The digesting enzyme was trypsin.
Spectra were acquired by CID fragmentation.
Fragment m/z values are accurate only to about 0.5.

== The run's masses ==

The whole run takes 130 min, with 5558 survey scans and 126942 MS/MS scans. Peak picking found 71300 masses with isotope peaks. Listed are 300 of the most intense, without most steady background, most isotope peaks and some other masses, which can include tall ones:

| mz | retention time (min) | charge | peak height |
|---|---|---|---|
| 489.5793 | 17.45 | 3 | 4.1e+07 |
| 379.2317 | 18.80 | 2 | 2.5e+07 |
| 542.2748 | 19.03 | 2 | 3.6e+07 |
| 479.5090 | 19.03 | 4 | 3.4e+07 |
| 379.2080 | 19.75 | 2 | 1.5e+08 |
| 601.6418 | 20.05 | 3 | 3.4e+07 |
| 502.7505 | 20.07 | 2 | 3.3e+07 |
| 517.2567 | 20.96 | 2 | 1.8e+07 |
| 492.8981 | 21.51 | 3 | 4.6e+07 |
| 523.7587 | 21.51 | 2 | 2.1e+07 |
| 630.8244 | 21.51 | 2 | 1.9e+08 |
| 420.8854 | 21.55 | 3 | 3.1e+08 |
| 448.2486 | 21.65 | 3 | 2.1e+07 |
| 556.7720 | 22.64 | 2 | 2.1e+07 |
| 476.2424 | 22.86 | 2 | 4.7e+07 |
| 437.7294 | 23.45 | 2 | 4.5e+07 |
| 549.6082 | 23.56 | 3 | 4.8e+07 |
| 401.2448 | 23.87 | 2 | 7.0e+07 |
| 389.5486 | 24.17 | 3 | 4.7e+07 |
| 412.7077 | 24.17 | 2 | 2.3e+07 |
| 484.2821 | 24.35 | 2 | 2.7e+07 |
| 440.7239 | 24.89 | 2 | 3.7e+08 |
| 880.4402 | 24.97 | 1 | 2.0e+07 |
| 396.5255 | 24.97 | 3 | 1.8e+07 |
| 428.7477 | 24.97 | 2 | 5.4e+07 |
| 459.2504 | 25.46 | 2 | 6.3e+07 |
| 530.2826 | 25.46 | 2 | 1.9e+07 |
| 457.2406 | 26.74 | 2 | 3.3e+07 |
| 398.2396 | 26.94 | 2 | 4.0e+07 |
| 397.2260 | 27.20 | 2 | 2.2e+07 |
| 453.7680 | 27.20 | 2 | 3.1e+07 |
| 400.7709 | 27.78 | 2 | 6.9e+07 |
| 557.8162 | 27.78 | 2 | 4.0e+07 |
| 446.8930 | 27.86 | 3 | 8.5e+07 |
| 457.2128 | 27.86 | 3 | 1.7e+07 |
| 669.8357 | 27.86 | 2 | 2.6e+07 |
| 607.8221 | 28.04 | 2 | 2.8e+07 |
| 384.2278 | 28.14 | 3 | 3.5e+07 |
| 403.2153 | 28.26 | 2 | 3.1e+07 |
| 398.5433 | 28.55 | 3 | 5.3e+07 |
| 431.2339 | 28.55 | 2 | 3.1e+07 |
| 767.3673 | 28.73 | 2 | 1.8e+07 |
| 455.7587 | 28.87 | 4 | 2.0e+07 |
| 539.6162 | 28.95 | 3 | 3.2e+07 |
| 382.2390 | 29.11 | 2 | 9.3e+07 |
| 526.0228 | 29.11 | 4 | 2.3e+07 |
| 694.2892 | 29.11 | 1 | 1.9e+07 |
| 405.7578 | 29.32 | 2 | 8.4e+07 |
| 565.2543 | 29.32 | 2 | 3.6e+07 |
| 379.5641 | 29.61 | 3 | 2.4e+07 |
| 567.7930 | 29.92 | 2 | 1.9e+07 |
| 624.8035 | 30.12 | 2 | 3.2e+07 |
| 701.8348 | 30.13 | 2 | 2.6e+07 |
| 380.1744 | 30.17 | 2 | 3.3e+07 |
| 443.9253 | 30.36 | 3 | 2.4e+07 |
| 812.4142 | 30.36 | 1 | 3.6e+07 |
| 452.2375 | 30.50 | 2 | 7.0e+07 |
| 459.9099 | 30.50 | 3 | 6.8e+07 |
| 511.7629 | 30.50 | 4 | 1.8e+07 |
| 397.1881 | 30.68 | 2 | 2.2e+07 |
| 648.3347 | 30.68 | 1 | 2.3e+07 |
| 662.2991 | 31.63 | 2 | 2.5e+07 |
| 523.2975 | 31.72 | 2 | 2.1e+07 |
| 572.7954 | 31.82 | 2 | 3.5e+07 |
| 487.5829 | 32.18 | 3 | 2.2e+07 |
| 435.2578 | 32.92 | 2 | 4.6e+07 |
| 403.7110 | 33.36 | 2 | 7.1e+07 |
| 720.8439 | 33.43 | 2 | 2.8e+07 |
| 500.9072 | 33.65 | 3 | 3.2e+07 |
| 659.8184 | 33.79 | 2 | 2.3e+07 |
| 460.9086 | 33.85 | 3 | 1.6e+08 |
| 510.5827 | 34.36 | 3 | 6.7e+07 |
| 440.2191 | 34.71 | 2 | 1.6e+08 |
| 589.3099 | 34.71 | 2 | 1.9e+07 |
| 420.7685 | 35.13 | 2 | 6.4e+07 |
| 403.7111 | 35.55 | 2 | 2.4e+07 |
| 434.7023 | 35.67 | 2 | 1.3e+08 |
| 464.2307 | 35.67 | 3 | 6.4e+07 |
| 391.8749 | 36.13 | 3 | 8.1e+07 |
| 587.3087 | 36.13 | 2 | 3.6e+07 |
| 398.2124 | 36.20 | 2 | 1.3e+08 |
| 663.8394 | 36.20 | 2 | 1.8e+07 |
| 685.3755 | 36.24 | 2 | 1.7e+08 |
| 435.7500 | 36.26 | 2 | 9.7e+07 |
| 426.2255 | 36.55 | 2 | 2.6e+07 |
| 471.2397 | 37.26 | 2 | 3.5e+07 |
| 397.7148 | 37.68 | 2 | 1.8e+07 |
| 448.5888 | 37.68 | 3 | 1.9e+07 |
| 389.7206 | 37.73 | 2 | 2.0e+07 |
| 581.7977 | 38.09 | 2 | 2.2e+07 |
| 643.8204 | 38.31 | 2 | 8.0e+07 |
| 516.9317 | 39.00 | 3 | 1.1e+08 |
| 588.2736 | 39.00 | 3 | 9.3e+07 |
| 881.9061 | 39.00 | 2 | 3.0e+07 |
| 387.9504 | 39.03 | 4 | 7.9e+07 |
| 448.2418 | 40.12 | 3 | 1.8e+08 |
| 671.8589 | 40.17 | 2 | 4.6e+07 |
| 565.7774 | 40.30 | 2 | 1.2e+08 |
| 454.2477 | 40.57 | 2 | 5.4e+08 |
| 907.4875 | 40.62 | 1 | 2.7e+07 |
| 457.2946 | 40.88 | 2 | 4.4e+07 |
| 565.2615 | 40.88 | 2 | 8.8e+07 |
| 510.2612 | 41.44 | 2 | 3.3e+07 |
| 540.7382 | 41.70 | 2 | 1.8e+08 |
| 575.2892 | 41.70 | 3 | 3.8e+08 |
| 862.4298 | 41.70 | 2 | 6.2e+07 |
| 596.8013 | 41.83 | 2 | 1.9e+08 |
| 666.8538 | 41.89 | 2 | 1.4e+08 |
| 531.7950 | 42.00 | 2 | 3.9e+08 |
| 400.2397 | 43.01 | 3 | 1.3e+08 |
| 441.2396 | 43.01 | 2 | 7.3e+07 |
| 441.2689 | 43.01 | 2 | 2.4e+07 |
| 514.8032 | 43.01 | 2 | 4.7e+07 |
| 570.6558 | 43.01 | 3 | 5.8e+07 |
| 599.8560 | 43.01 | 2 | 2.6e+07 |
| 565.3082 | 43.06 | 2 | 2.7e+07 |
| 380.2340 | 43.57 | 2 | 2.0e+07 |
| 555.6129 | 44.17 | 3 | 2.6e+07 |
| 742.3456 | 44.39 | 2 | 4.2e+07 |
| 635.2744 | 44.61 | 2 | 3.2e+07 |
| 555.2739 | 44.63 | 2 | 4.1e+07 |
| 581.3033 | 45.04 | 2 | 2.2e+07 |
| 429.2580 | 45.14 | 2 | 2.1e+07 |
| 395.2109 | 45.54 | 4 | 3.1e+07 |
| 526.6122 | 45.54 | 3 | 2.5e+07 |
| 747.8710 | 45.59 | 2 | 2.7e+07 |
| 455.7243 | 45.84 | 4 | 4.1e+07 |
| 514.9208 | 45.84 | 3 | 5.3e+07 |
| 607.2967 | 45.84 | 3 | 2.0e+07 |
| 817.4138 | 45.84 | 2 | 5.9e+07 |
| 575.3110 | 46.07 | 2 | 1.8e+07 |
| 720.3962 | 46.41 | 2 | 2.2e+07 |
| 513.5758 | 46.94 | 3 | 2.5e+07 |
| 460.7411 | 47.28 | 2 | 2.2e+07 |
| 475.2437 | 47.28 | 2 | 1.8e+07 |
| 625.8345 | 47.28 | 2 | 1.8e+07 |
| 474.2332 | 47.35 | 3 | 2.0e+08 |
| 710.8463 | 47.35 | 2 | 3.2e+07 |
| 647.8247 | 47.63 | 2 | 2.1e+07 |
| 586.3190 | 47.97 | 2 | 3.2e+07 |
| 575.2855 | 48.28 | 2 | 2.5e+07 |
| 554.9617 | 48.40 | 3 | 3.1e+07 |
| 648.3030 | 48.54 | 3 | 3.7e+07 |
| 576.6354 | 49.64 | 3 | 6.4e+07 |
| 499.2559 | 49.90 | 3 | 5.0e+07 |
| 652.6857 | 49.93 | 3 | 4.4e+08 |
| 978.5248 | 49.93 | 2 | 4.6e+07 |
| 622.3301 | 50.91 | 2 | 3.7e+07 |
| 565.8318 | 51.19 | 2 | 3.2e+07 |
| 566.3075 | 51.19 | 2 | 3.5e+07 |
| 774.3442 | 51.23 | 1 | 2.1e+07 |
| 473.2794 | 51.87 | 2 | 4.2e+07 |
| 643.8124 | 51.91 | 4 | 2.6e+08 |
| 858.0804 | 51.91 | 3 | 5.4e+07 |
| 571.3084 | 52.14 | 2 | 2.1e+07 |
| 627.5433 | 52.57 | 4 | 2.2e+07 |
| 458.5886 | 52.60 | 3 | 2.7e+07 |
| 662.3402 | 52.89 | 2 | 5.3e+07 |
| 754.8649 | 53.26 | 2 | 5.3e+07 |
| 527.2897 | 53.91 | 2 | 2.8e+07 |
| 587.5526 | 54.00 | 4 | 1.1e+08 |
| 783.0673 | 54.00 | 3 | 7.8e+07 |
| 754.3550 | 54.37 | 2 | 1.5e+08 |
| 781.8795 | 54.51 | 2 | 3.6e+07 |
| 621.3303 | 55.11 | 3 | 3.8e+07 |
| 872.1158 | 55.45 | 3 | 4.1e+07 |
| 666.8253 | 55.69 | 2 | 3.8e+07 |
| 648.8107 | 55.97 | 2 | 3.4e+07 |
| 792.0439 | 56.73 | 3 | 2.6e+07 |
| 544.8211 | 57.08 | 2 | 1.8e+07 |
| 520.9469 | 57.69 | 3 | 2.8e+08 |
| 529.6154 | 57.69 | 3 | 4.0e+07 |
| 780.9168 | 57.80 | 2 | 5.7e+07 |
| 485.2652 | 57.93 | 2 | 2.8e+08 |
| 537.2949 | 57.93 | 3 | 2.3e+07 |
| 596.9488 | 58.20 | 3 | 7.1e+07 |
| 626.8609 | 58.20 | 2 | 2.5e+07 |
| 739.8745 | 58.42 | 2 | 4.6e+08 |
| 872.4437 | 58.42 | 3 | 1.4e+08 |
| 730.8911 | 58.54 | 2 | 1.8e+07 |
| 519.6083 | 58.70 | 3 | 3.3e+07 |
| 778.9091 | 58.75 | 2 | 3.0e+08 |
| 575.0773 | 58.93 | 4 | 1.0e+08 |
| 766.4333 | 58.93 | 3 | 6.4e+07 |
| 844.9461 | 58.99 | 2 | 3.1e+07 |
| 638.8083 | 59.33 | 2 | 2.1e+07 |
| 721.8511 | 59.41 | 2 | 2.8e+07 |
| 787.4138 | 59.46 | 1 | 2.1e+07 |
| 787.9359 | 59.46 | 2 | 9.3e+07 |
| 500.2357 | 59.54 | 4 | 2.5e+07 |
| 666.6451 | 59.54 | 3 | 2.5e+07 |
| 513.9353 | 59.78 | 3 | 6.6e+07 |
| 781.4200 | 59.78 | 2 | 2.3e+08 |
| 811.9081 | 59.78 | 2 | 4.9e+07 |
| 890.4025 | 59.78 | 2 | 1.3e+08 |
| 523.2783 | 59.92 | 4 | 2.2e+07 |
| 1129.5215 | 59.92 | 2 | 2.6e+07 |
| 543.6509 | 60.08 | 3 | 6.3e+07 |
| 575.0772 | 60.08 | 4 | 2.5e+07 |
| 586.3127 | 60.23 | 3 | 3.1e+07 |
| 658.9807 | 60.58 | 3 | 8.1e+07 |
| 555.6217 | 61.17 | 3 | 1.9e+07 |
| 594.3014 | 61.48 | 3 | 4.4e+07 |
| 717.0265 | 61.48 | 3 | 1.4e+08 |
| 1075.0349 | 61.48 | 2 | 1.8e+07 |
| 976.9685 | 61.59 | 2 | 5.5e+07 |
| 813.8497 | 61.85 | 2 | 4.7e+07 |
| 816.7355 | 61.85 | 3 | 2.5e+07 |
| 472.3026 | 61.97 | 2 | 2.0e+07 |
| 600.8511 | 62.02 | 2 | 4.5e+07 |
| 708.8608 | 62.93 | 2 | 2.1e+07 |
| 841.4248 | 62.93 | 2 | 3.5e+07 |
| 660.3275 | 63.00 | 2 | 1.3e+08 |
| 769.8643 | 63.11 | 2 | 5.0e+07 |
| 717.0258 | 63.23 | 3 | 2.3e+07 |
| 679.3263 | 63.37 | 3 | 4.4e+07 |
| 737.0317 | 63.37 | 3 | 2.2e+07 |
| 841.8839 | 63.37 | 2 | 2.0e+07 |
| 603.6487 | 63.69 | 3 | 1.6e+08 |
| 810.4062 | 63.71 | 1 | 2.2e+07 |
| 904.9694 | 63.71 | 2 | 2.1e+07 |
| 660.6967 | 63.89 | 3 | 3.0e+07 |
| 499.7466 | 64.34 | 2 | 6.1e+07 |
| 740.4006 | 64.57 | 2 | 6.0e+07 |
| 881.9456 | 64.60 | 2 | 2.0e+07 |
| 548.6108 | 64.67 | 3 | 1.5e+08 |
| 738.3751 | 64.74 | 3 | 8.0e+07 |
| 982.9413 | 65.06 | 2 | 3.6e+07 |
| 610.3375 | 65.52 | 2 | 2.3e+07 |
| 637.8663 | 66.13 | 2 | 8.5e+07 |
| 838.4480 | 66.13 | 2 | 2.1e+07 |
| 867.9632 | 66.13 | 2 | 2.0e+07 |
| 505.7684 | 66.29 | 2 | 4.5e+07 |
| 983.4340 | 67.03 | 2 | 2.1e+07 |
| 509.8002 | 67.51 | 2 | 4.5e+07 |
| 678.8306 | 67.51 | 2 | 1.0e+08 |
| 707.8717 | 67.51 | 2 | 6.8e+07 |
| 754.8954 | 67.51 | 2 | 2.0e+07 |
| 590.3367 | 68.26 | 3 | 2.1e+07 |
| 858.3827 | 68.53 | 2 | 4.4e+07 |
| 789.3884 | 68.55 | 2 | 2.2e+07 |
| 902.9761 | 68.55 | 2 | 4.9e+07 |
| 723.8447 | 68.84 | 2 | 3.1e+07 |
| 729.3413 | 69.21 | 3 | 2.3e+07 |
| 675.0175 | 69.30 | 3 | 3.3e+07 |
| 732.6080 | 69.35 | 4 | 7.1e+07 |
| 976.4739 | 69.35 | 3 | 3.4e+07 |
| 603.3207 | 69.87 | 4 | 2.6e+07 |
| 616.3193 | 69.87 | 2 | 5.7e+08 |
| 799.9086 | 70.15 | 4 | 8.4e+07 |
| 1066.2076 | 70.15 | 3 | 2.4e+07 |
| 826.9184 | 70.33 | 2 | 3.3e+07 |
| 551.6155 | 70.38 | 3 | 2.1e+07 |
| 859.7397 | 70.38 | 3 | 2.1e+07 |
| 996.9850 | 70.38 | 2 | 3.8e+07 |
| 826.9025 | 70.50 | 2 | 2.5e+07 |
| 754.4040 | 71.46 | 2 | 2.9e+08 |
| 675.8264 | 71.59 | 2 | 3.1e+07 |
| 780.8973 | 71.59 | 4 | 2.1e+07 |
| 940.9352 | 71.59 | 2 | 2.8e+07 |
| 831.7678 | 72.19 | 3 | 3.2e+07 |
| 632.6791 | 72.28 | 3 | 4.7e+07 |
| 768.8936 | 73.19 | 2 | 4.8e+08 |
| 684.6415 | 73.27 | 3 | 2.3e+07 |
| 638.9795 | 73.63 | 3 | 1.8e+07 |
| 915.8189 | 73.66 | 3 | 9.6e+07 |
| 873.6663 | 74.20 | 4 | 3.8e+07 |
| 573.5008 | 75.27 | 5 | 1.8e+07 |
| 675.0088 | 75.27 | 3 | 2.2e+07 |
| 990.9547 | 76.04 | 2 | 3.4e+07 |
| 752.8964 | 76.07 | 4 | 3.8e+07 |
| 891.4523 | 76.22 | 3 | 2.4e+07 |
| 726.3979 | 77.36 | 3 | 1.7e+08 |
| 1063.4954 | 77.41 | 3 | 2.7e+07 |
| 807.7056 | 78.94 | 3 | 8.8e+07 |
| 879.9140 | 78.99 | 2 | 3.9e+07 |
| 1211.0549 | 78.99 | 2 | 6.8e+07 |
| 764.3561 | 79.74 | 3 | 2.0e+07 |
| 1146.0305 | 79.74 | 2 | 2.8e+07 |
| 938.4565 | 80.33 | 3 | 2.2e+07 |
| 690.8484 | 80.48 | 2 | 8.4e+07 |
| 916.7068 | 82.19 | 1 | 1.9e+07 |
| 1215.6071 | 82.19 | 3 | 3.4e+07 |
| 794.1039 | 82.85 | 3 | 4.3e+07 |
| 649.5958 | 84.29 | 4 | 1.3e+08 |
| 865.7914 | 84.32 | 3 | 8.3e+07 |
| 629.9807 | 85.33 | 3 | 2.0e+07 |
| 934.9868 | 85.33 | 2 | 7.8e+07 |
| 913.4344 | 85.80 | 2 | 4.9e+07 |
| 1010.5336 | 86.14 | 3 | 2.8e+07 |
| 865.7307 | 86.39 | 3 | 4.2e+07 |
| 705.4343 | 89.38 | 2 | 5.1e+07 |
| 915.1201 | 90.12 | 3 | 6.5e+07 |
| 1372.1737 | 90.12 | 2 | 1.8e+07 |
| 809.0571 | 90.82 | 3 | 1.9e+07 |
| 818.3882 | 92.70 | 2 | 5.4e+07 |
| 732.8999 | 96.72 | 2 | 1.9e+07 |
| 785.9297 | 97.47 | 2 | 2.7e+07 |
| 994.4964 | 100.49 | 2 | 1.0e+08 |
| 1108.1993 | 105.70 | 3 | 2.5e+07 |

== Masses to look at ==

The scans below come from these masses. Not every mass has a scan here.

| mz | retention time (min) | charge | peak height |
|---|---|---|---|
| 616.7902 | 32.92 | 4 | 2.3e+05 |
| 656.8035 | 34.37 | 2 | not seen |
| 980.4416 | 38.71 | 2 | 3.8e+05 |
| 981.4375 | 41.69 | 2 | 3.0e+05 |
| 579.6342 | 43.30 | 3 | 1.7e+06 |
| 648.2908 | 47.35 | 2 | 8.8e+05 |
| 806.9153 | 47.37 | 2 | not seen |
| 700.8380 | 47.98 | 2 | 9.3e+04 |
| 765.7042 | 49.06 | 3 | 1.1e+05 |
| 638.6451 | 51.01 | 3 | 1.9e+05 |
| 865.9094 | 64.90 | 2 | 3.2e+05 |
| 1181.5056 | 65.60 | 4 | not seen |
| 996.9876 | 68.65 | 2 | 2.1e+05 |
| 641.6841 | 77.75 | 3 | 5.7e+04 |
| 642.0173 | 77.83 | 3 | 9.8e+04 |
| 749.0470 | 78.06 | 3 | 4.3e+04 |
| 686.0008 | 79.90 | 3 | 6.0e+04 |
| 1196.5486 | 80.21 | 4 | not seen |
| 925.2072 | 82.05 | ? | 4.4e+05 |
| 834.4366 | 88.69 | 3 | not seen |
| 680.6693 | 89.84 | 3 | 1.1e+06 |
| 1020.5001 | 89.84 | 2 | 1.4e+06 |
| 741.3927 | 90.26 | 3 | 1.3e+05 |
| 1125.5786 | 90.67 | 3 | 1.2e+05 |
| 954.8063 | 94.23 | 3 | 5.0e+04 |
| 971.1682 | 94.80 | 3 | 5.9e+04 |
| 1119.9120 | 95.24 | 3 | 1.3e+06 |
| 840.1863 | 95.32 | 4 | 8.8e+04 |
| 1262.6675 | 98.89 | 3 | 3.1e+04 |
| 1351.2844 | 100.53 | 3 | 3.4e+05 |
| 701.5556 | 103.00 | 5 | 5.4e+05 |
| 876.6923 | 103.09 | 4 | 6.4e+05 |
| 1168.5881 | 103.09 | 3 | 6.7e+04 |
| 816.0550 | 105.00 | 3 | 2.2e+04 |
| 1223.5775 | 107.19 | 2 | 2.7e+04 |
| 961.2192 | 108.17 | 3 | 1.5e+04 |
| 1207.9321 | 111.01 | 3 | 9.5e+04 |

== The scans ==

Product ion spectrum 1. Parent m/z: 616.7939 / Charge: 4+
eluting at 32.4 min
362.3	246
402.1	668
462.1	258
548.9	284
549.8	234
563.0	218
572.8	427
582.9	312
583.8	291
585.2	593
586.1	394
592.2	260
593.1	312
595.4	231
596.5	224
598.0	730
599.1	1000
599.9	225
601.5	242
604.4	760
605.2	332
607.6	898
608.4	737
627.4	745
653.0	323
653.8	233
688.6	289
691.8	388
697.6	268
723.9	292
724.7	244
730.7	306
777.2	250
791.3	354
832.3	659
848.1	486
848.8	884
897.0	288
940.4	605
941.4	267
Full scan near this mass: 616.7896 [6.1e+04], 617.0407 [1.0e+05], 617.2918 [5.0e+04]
Labelled peaks: -
Matches: none found

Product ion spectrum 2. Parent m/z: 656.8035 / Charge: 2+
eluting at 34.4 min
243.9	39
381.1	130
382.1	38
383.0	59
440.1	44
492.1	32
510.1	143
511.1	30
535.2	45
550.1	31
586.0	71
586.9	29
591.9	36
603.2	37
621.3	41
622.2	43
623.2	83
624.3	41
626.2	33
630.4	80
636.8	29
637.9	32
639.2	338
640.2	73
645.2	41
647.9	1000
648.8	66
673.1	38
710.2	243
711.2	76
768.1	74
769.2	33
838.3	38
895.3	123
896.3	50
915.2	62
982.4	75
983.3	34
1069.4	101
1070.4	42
Labelled peaks:
ion	m/z
b2	243.9
y3	381.1
y3+i	382.1
y4-H2O	492.1
y4	510.1
y4+i	511.1
y10²⁺	535.2
b6-NH3	586.0
b6-NH3+i	586.9
b6	603.2
y5	623.2
y5+i	624.3
p-H2O²⁺	647.9
b7-NH3	673.1
y6	710.2
y6+i	711.2
y7	838.3
y8	895.3
y8+i	896.3
b9-NH3	915.2
y9	982.4
y9+i	983.3
y10	1069.4
y10+i	1070.4
Matches: {"QDSSGQSLESFK": 0.99}

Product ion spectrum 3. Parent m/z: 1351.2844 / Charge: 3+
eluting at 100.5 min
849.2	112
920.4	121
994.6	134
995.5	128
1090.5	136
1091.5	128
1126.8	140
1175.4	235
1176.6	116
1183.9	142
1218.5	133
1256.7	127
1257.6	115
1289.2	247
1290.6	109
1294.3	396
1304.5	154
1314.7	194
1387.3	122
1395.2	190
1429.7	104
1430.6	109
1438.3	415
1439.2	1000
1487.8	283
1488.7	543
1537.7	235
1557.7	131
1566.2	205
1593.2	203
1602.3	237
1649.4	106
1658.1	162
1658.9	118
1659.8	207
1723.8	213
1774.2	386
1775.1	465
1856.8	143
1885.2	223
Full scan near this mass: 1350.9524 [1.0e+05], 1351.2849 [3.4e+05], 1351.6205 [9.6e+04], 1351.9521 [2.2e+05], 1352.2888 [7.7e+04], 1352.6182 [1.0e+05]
Labelled peaks:
ion	m/z
b8 or y7	849.2
y8	920.4
y10	1090.5
y22²⁺	1126.8
b11	1175.4
b11+i	1176.6
y23²⁺	1183.9
y12	1218.5
y35³⁺	1256.7
y36³⁺	1294.3
y26²⁺	1395.2
y27-H2O²⁺	1429.7
y27²⁺	1438.3
b14 or y29²⁺	1537.7
b30²⁺	1566.2
b32-H2O²⁺	1649.4
b32²⁺	1658.1
y32²⁺	1723.8
y33²⁺	1774.2
Matches: {"GILGYTEDQVVSC[Carbamidomethyl]DFN[Deamidated]SNSHSSTFDAGAGIALNDNFVK selected as M+1": 0.85}

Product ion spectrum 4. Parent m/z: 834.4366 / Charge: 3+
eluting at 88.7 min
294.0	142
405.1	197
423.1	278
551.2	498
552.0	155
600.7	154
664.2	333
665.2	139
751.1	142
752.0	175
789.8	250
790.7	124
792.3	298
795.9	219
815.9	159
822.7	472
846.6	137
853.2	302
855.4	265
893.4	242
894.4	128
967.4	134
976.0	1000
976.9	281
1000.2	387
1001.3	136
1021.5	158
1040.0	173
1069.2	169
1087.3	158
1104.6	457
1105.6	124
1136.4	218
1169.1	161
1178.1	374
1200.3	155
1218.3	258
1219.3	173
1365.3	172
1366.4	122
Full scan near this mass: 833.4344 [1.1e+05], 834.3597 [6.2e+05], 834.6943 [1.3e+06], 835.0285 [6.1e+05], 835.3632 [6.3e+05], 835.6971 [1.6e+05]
Labelled peaks:
ion	m/z
b12-H2O²⁺	600.7
b6	664.2
b6+i	665.2
b8	792.3
b15²⁺	822.7
y14²⁺	855.4
a9	893.4
y8	1021.5
y19²⁺	1087.3
y9	1136.4
b21-H2O²⁺	1169.1
b21²⁺	1178.1
b12	1218.3
b12+i	1219.3
Matches: {"VTKM[Oxidation]TSAGEIIAFDYTPLITWK": 0.90}

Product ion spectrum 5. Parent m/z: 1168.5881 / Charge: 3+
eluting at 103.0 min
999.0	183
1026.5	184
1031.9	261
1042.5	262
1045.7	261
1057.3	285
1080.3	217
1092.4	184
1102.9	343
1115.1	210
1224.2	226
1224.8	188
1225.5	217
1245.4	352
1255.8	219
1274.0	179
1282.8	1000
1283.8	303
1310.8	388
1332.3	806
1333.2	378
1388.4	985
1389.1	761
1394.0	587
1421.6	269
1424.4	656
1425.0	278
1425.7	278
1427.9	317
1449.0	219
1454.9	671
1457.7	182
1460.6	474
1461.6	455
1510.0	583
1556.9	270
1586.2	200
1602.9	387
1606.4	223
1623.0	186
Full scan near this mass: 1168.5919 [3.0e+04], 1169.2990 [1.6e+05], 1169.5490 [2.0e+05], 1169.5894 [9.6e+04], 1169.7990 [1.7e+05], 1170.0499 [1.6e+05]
Labelled peaks:
ion	m/z
y9	1042.5
y18²⁺	1045.7
y21²⁺	1225.5
y22²⁺	1282.8
y23²⁺	1332.3
y24²⁺	1389.1
y25²⁺	1424.4
b26²⁺	1449.0
y28²⁺	1602.9
b29²⁺	1623.0
Matches: {"DLADELALVDVMEDKLKGEMMDLQHGSLFLK": 0.90}

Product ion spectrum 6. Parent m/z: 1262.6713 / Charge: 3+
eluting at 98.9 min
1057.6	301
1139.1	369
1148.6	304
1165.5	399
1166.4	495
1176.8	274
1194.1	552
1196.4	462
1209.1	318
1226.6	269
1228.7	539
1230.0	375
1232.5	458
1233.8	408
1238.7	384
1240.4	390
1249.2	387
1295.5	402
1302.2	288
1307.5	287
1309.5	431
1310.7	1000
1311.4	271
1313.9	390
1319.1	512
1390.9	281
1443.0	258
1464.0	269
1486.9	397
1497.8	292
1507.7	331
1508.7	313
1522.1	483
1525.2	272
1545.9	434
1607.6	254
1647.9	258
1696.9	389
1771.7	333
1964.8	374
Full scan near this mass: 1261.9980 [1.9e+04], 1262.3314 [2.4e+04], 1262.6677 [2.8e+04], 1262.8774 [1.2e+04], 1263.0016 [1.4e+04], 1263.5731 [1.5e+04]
Labelled peaks:
ion	m/z
y11	1165.5
b22²⁺	1196.4
y23²⁺	1238.7
b12	1309.5
b24²⁺	1310.7
y14	1507.7
y14+i	1508.7
b28²⁺	1522.1
b30²⁺	1607.6
b33²⁺	1771.7
Matches: {"KPSPEELDKGIDPDSPLFQAILDNPVVQLGLTNPK selected as M+1": 0.50}

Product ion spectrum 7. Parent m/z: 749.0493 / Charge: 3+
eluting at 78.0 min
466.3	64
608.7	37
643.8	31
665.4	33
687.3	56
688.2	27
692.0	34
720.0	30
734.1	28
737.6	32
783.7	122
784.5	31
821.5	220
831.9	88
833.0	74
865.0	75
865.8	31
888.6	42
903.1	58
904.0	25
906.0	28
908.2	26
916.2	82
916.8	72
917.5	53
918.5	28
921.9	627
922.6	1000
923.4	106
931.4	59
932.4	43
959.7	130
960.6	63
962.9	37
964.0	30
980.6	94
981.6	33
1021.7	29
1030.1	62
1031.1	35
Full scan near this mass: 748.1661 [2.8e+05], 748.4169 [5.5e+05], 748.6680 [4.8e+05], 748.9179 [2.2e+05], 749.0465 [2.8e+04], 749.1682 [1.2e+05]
Labelled peaks:
ion	m/z
y12²⁺	643.8
b10	959.7
b10+i	960.6
y19²⁺	980.6
y20²⁺	1030.1
Matches: {"GEVPCTVTTASPLDDAVLSELK": 0.35}

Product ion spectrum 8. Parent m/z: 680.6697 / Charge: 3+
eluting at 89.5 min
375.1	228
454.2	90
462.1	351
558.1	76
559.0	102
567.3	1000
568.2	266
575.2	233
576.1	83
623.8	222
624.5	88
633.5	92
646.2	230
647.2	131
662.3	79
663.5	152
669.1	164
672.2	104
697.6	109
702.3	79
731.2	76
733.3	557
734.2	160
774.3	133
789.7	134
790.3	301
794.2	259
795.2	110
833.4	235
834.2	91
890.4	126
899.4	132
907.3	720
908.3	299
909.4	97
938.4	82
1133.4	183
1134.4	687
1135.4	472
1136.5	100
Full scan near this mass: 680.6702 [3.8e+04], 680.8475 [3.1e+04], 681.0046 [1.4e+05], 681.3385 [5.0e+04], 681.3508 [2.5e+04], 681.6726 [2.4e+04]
Labelled peaks:
ion	m/z
y3	375.1
y4	462.1
y10²⁺	567.3
y5	575.2
y5+i	576.1
y11²⁺	623.8
y6	646.2
y12²⁺ or b11²⁺	697.6
b12²⁺	733.3
y7	774.3
b13²⁺	790.3
b6	794.2
b6+i	795.2
b14²⁺	833.4
b15²⁺ or y15-H2O²⁺	890.4
y15²⁺	899.4
b7	907.3
b7+i	908.3
b16-H2O²⁺	938.4
y10	1133.4
Matches: {"IEFEQFLPMMQAISNNK": 0.99}

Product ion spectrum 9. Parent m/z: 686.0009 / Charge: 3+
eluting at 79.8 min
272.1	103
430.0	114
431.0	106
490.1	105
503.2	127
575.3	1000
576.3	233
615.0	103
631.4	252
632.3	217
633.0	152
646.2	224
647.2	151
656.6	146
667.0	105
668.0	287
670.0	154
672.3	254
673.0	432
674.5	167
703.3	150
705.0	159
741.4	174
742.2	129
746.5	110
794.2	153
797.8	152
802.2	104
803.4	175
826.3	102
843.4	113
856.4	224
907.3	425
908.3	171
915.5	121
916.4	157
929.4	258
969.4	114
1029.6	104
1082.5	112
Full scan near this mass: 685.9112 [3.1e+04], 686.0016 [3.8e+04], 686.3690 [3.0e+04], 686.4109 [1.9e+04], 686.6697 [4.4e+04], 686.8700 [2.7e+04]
Relative to scan 8, the neutral mass is about 15.99 Da heavier. The peaks in common include that scan's b6 and y6. Moved by the same mass, divided by the ion's charge: that scan's b12²⁺ to 741.4, b13²⁺ to 797.8.
Labelled peaks:
ion	m/z
b8²⁺	503.2
y5 or y10²⁺	575.3
y6	646.2
b12²⁺	741.4
b6	794.2
b13²⁺	797.8
b7 or y15²⁺	907.3
Matches: {"IEFEQFLPM[Oxidation]MQAISNNK": 0.70, "IEFEQFLPMM[Oxidation]QAISNNK": 0.20}
The fragments leave the site open.

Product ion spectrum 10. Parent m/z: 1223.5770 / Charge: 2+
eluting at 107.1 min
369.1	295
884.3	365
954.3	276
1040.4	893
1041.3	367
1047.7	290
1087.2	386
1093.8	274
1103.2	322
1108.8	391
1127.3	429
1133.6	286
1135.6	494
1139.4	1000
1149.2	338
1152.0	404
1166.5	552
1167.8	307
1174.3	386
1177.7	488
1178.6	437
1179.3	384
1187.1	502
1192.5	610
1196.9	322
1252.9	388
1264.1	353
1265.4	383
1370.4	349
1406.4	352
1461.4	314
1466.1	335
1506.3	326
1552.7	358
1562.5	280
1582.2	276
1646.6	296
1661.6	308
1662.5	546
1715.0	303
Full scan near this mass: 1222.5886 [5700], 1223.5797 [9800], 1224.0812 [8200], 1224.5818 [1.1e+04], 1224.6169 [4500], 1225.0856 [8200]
Labelled peaks:
ion	m/z
y3	369.1
y8	884.3
y10	1040.4
y10+i	1041.3
y11	1139.4
b11	1406.4
b13	1562.5
b14	1661.6
Matches: {"FMEYEMDLTFVGVVGMLDPPR": 0.90}

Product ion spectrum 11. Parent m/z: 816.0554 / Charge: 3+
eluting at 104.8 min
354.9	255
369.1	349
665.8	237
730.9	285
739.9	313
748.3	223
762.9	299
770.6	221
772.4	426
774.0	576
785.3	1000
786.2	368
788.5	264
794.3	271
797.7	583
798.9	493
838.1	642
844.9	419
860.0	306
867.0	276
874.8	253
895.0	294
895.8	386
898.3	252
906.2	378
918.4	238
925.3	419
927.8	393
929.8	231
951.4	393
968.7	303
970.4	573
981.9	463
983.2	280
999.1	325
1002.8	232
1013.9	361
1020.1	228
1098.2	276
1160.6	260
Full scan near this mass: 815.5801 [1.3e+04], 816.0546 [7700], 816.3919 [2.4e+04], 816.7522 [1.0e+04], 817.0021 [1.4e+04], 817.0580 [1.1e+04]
Labelled peaks:
ion	m/z
y3	369.1
y7	785.3
y7+i	786.2
b15²⁺	860.0
b16²⁺	925.3
y17-NH3²⁺ or y17-H2O²⁺	929.8
b17²⁺	981.9
y9	983.2
y18²⁺	1020.1
b9	1160.6
Matches: {"FMEYEMDLTFVGVVGMLDPPR": 0.90}

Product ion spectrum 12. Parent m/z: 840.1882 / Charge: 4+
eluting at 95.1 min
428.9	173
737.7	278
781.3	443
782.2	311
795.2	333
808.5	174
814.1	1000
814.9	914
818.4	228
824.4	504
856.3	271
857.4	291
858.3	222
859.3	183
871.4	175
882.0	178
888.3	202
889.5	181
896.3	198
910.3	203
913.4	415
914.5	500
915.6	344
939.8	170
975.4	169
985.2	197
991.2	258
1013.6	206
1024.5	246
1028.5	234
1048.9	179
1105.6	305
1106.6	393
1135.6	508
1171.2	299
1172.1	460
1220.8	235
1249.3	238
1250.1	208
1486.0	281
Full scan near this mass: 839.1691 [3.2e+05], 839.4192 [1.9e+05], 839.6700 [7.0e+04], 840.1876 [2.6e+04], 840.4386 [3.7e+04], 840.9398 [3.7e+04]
Labelled peaks:
ion	m/z
y14²⁺	781.3
y8-NH3	871.4
y8	888.3
y9	975.4
y29³⁺	1048.9
b21²⁺	1135.6
b28²⁺	1486.0
Matches: {"LTGLTSSIPDMILGHLFSQEELSGNSELIQK": 0.90}

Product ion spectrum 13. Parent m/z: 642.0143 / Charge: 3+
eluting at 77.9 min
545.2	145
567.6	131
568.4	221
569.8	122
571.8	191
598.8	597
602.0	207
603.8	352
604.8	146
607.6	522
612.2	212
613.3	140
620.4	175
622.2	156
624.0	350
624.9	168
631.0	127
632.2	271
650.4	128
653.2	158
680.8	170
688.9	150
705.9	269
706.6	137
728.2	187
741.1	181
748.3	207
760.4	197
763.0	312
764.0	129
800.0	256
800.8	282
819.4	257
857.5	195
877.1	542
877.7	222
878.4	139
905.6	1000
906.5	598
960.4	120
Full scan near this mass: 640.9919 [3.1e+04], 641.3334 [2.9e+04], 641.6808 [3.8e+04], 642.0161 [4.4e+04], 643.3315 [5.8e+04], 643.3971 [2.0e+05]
Labelled peaks:
ion	m/z
y5	612.2
y11²⁺	705.9
y13²⁺	819.4
y14²⁺	877.1
y15²⁺	905.6
Matches: {"LGDLNYLIYVFPDRPK selected as M+1": 0.35}

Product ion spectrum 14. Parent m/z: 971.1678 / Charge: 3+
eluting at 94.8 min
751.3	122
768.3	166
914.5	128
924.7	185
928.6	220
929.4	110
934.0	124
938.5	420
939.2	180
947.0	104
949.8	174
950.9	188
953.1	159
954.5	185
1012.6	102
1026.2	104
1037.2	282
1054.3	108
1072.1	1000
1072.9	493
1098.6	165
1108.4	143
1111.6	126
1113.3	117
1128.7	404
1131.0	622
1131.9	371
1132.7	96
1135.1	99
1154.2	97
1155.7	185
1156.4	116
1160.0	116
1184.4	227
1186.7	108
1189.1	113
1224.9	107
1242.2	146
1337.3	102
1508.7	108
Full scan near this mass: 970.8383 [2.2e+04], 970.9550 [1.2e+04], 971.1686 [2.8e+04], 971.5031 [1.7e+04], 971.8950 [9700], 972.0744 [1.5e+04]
Labelled peaks: -
Matches: none found

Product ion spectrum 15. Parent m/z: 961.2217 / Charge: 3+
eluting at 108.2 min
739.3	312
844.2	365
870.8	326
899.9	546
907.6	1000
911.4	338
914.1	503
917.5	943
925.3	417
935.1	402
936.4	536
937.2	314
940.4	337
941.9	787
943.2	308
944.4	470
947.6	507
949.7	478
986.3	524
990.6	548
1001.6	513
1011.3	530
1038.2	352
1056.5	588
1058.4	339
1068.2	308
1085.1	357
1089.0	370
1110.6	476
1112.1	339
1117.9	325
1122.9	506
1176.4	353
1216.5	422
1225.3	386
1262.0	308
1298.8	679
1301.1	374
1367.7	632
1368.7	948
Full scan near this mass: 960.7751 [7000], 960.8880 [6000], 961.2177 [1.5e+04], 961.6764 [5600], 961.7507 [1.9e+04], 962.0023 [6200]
Labelled peaks: -
Matches: unknown

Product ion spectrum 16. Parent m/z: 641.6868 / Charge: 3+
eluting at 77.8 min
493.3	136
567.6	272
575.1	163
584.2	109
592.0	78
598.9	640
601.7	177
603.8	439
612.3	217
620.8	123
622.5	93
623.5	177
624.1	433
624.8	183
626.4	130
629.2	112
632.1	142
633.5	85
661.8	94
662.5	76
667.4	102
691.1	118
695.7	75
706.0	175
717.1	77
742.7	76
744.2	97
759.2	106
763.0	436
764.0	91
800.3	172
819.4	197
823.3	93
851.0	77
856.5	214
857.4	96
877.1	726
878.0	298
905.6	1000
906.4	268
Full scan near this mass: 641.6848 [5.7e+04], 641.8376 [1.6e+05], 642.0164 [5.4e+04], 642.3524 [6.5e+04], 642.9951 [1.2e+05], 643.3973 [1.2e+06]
Labelled peaks:
ion	m/z
y5	612.3
y10²⁺	624.1
y11²⁺	706.0
y12²⁺	763.0
y13²⁺	819.4
y14²⁺	877.1
y15²⁺	905.6
Matches: {"LGDLNYLIYVFPDRPK": 0.99}

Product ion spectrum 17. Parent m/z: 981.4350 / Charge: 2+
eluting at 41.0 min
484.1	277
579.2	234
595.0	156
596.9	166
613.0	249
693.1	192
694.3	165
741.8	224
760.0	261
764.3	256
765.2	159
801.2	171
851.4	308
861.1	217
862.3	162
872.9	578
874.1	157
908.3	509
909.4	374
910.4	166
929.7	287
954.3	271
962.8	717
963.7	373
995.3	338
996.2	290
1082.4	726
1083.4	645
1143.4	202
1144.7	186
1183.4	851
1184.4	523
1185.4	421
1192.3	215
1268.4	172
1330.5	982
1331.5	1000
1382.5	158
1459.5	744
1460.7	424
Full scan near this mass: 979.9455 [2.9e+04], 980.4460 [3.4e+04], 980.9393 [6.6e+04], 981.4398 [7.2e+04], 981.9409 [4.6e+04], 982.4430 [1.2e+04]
Labelled peaks:
ion	m/z
b5-H2O	484.1
y5	579.2
b6-H2O	613.0
y6	693.1
y7	764.3
y7+i	765.2
y8	851.4
b8-H2O	861.1
y17²⁺	872.9
y9	908.3
y9+i	909.4
y10	995.3
y11	1082.4
y12	1183.4
y12+i	1184.4
b13	1268.4
y13	1330.5
y13+i	1331.5
b14	1382.5
y14	1459.5
y14+i	1460.7
Matches: {"SEN[Deamidated]GLEFTSSGSANTETTK selected as M+1": 0.90}

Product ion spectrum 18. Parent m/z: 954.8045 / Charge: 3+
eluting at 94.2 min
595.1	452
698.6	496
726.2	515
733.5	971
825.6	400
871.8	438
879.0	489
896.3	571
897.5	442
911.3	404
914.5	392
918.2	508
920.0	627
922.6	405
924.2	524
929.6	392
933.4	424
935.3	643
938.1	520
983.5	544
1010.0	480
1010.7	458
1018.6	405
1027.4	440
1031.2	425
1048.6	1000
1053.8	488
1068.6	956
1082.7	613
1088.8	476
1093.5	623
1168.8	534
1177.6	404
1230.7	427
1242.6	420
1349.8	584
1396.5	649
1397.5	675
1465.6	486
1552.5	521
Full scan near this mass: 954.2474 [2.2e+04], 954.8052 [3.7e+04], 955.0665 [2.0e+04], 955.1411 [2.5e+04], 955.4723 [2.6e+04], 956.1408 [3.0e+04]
Labelled peaks:
ion	m/z
y5	595.1
b13²⁺	698.6
y6	726.2
y13²⁺	733.5
y8	896.3
b17²⁺	933.4
b18²⁺	983.5
y19²⁺	1048.6
b20²⁺	1068.6
b22²⁺	1177.6
b13	1396.5
b13+i	1397.5
y13	1465.6
y14	1552.5
Matches: {"THPSQSQPFADLSPEELTAVMSFLTK selected as M+1": 0.90}

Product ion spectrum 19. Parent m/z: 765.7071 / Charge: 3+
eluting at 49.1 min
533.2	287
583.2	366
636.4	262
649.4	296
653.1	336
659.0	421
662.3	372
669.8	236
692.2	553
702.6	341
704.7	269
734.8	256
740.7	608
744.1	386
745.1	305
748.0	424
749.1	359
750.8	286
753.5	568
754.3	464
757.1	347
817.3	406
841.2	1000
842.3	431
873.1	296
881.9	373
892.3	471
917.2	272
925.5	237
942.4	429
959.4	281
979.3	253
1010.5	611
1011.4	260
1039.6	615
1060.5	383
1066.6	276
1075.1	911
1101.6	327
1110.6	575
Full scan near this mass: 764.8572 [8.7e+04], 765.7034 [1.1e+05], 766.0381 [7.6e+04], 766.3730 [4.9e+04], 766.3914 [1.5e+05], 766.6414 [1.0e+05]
Labelled peaks:
ion	m/z
y5	533.2
b11²⁺	659.0
y6	662.3
b12²⁺	702.6
b14²⁺	817.3
b15-H2O²⁺	873.1
b15²⁺	881.9
y8	892.3
y9	979.3
b18²⁺	1039.6
b19²⁺	1075.1
Matches: {"KWNVLETQSETSETESDIAK": 0.90}

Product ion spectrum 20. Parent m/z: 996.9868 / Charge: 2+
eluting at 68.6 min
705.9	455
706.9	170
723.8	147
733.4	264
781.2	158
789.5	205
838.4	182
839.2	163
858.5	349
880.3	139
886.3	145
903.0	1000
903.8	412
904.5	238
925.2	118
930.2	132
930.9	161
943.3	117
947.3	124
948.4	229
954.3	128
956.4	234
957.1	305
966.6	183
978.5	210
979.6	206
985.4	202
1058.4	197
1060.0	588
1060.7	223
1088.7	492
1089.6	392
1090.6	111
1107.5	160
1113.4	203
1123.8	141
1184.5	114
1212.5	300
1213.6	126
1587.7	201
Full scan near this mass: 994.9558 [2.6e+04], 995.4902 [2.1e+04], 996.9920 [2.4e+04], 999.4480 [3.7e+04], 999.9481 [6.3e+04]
Labelled peaks:
ion	m/z
y7	781.2
y8	880.3
b10	886.3
b11	985.4
y11	1107.5
b13	1113.4
a14	1184.5
b14	1212.5
b14+i	1213.6
b17	1587.7
Matches: {"RGTGGVDTAAVGAVFDISNAD": 0.85}

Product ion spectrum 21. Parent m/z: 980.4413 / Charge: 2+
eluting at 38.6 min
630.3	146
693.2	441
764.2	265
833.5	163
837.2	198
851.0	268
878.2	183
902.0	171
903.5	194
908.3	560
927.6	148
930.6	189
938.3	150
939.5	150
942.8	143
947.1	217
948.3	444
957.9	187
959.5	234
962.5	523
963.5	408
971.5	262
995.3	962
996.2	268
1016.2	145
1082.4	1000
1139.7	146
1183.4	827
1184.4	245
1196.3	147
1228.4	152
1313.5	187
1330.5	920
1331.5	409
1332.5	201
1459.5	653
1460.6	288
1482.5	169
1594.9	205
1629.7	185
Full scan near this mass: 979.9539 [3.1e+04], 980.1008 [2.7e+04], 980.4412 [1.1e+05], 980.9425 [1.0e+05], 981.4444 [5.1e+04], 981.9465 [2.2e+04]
Labelled peaks:
ion	m/z
b6	630.3
y6	693.2
y7	764.2
b8	878.2
y9	908.3
p-H2O²⁺	971.5
y10	995.3
y10+i	996.2
y11	1082.4
y12	1183.4
y12+i	1184.4
b12	1196.3
y13-NH3	1313.5
y13	1330.5
y13+i	1331.5
y14	1459.5
y14+i	1460.6
b15	1482.5
y16	1629.7
Matches: {"SENGLEFTSSGSANTETTK": 0.99}

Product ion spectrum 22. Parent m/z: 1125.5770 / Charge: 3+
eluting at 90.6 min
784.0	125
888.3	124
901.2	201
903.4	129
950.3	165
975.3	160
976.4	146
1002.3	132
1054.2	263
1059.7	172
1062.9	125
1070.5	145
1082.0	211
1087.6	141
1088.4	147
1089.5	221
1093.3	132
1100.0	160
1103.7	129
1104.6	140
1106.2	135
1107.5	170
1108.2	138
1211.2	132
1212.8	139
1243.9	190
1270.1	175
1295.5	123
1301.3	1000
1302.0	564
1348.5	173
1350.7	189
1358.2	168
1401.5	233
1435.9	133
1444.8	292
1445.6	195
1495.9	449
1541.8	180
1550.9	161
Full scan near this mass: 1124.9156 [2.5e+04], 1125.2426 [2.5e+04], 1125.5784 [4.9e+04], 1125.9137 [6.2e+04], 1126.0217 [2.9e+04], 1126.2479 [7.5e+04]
Labelled peaks:
ion	m/z
y29³⁺	1054.2
y10	1088.4
a11	1104.6
b23²⁺ or y22-H2O²⁺	1243.9
y23²⁺	1301.3
y24²⁺	1358.2
y25²⁺	1401.5
y26²⁺	1444.8
Matches: {"LTGLTSSIPDM[Oxidation]ILGHLFSQEELSGNSELIQK selected as M+1": 0.50, "LTGLTSSIPDM[Oxidation]ILGHLFSQEELSGN[Deamidated]SELIQK": 0.15, "LTGLTSSIPDM[Oxidation]ILGHLFSQ[Deamidated]EELSGNSELIQK": 0.10, "LTGLTSSIPDM[Oxidation]ILGHLFSQEELSGNSELIQ[Deamidated]K": 0.05}

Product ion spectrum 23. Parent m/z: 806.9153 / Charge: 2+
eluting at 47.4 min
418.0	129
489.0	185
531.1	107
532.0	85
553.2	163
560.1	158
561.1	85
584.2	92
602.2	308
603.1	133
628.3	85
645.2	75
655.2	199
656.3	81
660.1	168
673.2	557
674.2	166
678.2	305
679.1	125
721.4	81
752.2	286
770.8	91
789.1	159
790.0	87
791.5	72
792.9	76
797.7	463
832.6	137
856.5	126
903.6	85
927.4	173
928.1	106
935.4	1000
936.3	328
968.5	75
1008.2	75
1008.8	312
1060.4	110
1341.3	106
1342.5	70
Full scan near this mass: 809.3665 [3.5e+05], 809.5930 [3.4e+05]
Labelled peaks:
ion	m/z
y5	553.2
b6-H2O	660.1
b6	678.2
b6+i	679.1
p-H2O²⁺	797.7
y9	935.4
y9+i	936.3
b10	1060.4
Matches: {"VAMM[Oxidation]TQPPSTPALPR": 0.80, "VAM[Oxidation]MTQPPSTPALPR": 0.10}
The fragments leave the site open.

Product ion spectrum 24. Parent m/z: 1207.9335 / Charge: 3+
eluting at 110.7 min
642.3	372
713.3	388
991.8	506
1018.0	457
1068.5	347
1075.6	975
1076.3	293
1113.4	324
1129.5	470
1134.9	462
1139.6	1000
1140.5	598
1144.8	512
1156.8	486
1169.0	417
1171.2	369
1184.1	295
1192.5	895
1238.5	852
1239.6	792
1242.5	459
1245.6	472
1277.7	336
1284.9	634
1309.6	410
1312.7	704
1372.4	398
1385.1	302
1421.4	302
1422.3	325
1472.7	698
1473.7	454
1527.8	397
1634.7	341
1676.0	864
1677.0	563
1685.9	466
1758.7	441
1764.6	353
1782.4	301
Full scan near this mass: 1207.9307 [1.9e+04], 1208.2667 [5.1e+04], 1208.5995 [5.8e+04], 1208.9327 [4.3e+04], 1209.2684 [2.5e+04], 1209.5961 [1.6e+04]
Labelled peaks:
ion	m/z
y5	642.3
y6	713.3
y17²⁺	1018.0
b10	1068.5
y18²⁺	1075.6
b11	1139.6
b11+i	1140.5
y19²⁺	1156.8
y20²⁺	1192.5
b12	1238.5
b12+i	1239.6
y21²⁺	1242.5
y22²⁺	1277.7
b13	1309.6
b23²⁺	1312.7
y25²⁺	1421.4
b14	1472.7
b14+i	1473.7
y27²⁺	1527.8
b30²⁺	1676.0
Matches: {"DLILLVNDTAAVAYDPMENEC[Carbamidomethyl]YLTALAEQIPR": 0.90}

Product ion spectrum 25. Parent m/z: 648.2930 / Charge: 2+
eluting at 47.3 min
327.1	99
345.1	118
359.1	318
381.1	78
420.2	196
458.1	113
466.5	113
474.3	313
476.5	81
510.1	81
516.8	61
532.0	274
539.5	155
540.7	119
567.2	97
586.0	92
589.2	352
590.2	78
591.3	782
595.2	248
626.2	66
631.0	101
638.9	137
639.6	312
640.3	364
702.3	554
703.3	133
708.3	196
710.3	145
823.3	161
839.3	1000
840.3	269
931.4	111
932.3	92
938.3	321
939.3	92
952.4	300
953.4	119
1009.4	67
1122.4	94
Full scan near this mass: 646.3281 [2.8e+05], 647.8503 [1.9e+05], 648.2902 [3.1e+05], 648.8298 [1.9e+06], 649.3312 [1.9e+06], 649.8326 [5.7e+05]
Relative to scan 2, the neutral mass is about 17.02 Da lighter. The peaks in common include that scan's y3, y4 and y6. Moved by the same mass: scan 2's b6 to 586.0.
Labelled peaks:
ion	m/z
y3	381.1
b5	458.1
y4	510.1
b6	586.0
p-H2O²⁺	639.6
p-NH3²⁺	640.3
y6	710.3
Matches: {"[Gln->pyro-Glu]-QDSSGQSLESFK": 0.90}

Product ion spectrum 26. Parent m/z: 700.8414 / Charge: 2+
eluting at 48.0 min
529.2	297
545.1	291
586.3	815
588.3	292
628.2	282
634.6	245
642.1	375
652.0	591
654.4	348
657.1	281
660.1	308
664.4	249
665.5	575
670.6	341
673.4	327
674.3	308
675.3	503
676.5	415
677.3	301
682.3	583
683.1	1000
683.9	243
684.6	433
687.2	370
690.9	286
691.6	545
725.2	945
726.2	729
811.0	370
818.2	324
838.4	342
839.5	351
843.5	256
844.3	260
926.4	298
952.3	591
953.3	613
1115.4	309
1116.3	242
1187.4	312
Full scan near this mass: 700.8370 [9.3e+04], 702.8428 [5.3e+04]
Labelled peaks:
ion	m/z
b5-NH3	545.1
b6-H2O	657.1
b6	675.3
p-H2O²⁺	691.6
y6	726.2
y7	839.5
y8	953.3
y10	1187.4
Matches: {"VNAYNLSDN[Deamidated]VYK": 0.60}

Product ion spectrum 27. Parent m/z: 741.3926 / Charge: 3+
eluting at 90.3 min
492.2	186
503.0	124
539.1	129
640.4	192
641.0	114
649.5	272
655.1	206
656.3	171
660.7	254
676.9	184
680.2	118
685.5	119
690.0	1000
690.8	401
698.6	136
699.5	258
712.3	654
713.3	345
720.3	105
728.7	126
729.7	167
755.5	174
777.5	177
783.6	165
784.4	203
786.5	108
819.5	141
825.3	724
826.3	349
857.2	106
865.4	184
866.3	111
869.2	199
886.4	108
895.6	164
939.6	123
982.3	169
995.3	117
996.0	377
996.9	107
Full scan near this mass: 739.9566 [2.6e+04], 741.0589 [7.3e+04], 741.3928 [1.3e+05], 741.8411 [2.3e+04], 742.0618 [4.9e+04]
Labelled peaks:
ion	m/z
y4	492.2
b13-H2O²⁺	640.4
y5	655.1
y12²⁺	676.9
b14-H2O²⁺	690.0
y6	712.3
b15²⁺	755.5
y7	825.3
y7+i	826.3
b17²⁺	865.4
b10	982.3
Matches: {"LGDAVEQGVINNSVLGYFIGR selected as M+1": 0.80}

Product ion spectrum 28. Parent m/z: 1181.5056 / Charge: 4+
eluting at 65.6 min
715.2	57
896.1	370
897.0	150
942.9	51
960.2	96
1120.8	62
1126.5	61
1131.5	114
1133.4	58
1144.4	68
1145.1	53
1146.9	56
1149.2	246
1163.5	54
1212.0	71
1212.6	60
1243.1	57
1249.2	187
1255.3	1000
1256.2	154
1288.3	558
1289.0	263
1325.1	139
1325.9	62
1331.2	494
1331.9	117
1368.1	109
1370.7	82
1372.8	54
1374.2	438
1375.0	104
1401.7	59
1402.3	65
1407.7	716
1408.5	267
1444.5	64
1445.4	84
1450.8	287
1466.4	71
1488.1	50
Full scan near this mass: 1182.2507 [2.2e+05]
Labelled peaks:
ion	m/z
b6-H2O	715.2
b8	960.2
y30³⁺	1255.3
y31³⁺	1288.3
y32-H2O³⁺	1325.1
y32³⁺	1331.2
y33³⁺	1374.2
y34³⁺	1407.7
y35³⁺	1450.8
Matches: {"[Acetyl]-SDEETEQVEEQYEEEEEAQEEEVQEEEEVQEEEKPRPK": 0.90}

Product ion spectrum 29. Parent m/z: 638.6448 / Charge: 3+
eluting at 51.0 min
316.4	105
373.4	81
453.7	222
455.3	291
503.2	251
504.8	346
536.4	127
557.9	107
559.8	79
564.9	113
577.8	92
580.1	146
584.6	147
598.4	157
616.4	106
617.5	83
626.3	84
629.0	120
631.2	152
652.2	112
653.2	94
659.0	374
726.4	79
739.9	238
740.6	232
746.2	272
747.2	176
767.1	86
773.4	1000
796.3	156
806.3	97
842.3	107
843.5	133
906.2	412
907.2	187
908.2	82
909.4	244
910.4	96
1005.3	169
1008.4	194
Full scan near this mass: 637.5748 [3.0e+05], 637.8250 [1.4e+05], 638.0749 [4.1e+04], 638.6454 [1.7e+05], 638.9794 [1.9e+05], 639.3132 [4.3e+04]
Labelled peaks:
ion	m/z
y7²⁺	453.7
b8²⁺	455.3
y8²⁺	503.2
b9²⁺	504.8
y9²⁺	559.8
b10²⁺	584.6
y5	631.2
b13²⁺	726.4
y6	746.2
b7	796.3
b14²⁺	806.3
y14²⁺	843.5
y7	906.2
y7+i	907.2
b8	909.4
b8+i	910.4
y8	1005.3
b9	1008.4
Matches: {"DLKPENVLVC[Carbamidomethyl]DPAC[Carbamidomethyl]QR": 0.99}

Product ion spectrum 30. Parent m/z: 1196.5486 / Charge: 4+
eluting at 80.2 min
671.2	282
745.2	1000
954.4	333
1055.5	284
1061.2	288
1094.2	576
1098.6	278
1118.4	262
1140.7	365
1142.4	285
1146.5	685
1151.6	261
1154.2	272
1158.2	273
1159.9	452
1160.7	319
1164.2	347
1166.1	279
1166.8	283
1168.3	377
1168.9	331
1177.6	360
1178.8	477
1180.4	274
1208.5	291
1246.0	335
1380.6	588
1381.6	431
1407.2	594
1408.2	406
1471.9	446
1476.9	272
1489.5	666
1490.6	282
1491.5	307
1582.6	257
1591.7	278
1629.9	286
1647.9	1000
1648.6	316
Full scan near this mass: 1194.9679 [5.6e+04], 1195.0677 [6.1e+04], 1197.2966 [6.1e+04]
Labelled peaks:
ion	m/z
y6	671.2
y8	954.4
b20²⁺	1180.4
y12	1489.5
y12+i	1490.6
b27-H2O²⁺ or b27-NH3²⁺	1582.6
b27²⁺	1591.7
b28²⁺	1647.9
Matches: {"MATVYPEPQNKEEFVSSQMYSTNYDQILPDC[Carbamidomethyl]YPWPAEVQK": 0.60}

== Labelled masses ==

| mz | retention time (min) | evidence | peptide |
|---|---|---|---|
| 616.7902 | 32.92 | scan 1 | unknown |
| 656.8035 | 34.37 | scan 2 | QDSSGQSLESFK |
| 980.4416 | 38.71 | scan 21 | SENGLEFTSSGSANTETTK |
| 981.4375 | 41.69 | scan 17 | SEN[Deamidated]GLEFTSSGSANTETTK selected as M+1 |
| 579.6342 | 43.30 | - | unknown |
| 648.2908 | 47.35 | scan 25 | [Gln->pyro-Glu]-QDSSGQSLESFK |
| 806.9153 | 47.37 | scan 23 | VAMM[Oxidation]TQPPSTPALPR (site uncertain) |
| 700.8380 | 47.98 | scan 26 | VNAYNLSDN[Deamidated]VYK (uncertain) |
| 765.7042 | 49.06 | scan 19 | KWNVLETQSETSETESDIAK |
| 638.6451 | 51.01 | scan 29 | DLKPENVLVC[Carbamidomethyl]DPAC[Carbamidomethyl]QR |
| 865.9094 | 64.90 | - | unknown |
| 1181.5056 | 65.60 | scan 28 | [Acetyl]-SDEETEQVEEQYEEEEEAQEEEVQEEEEVQEEEKPRPK |
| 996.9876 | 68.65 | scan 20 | RGTGGVDTAAVGAVFDISNAD |
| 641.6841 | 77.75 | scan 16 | LGDLNYLIYVFPDRPK |
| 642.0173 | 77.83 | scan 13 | LGDLNYLIYVFPDRPK selected as M+1 (only a guess) |
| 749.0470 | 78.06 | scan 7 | GEVPCTVTTASPLDDAVLSELK (only a guess) |
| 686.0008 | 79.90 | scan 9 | IEFEQFLPM[Oxidation]MQAISNNK (site uncertain) |
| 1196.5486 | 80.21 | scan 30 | MATVYPEPQNKEEFVSSQMYSTNYDQILPDC[Carbamidomethyl]YPWPAEVQK (uncertain) |
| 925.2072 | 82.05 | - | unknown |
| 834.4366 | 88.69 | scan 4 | VTKM[Oxidation]TSAGEIIAFDYTPLITWK |
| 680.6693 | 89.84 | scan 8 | IEFEQFLPMMQAISNNK |
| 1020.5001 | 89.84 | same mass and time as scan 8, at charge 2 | IEFEQFLPMMQAISNNK |
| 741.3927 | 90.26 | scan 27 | LGDAVEQGVINNSVLGYFIGR selected as M+1 (uncertain) |
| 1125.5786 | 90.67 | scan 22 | LTGLTSSIPDM[Oxidation]ILGHLFSQEELSGNSELIQK selected as M+1 (modification uncertain) |
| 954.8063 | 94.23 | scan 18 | THPSQSQPFADLSPEELTAVMSFLTK selected as M+1 |
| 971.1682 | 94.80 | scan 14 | unknown |
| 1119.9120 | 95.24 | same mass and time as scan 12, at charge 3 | LTGLTSSIPDMILGHLFSQEELSGNSELIQK |
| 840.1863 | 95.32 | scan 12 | LTGLTSSIPDMILGHLFSQEELSGNSELIQK |
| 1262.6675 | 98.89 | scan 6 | KPSPEELDKGIDPDSPLFQAILDNPVVQLGLTNPK selected as M+1 (only a guess) |
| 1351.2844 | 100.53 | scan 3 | GILGYTEDQVVSC[Carbamidomethyl]DFN[Deamidated]SNSHSSTFDAGAGIALNDNFVK selected as M+1 |
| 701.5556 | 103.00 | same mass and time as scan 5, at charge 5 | DLADELALVDVMEDKLKGEMMDLQHGSLFLK |
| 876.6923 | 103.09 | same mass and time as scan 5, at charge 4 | DLADELALVDVMEDKLKGEMMDLQHGSLFLK |
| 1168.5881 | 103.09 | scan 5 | DLADELALVDVMEDKLKGEMMDLQHGSLFLK |
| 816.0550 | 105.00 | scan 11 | FMEYEMDLTFVGVVGMLDPPR |
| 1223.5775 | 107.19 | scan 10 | FMEYEMDLTFVGVVGMLDPPR |
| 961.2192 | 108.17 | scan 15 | unknown |
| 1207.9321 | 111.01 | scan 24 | DLILLVNDTAAVAYDPMENEC[Carbamidomethyl]YLTALAEQIPR |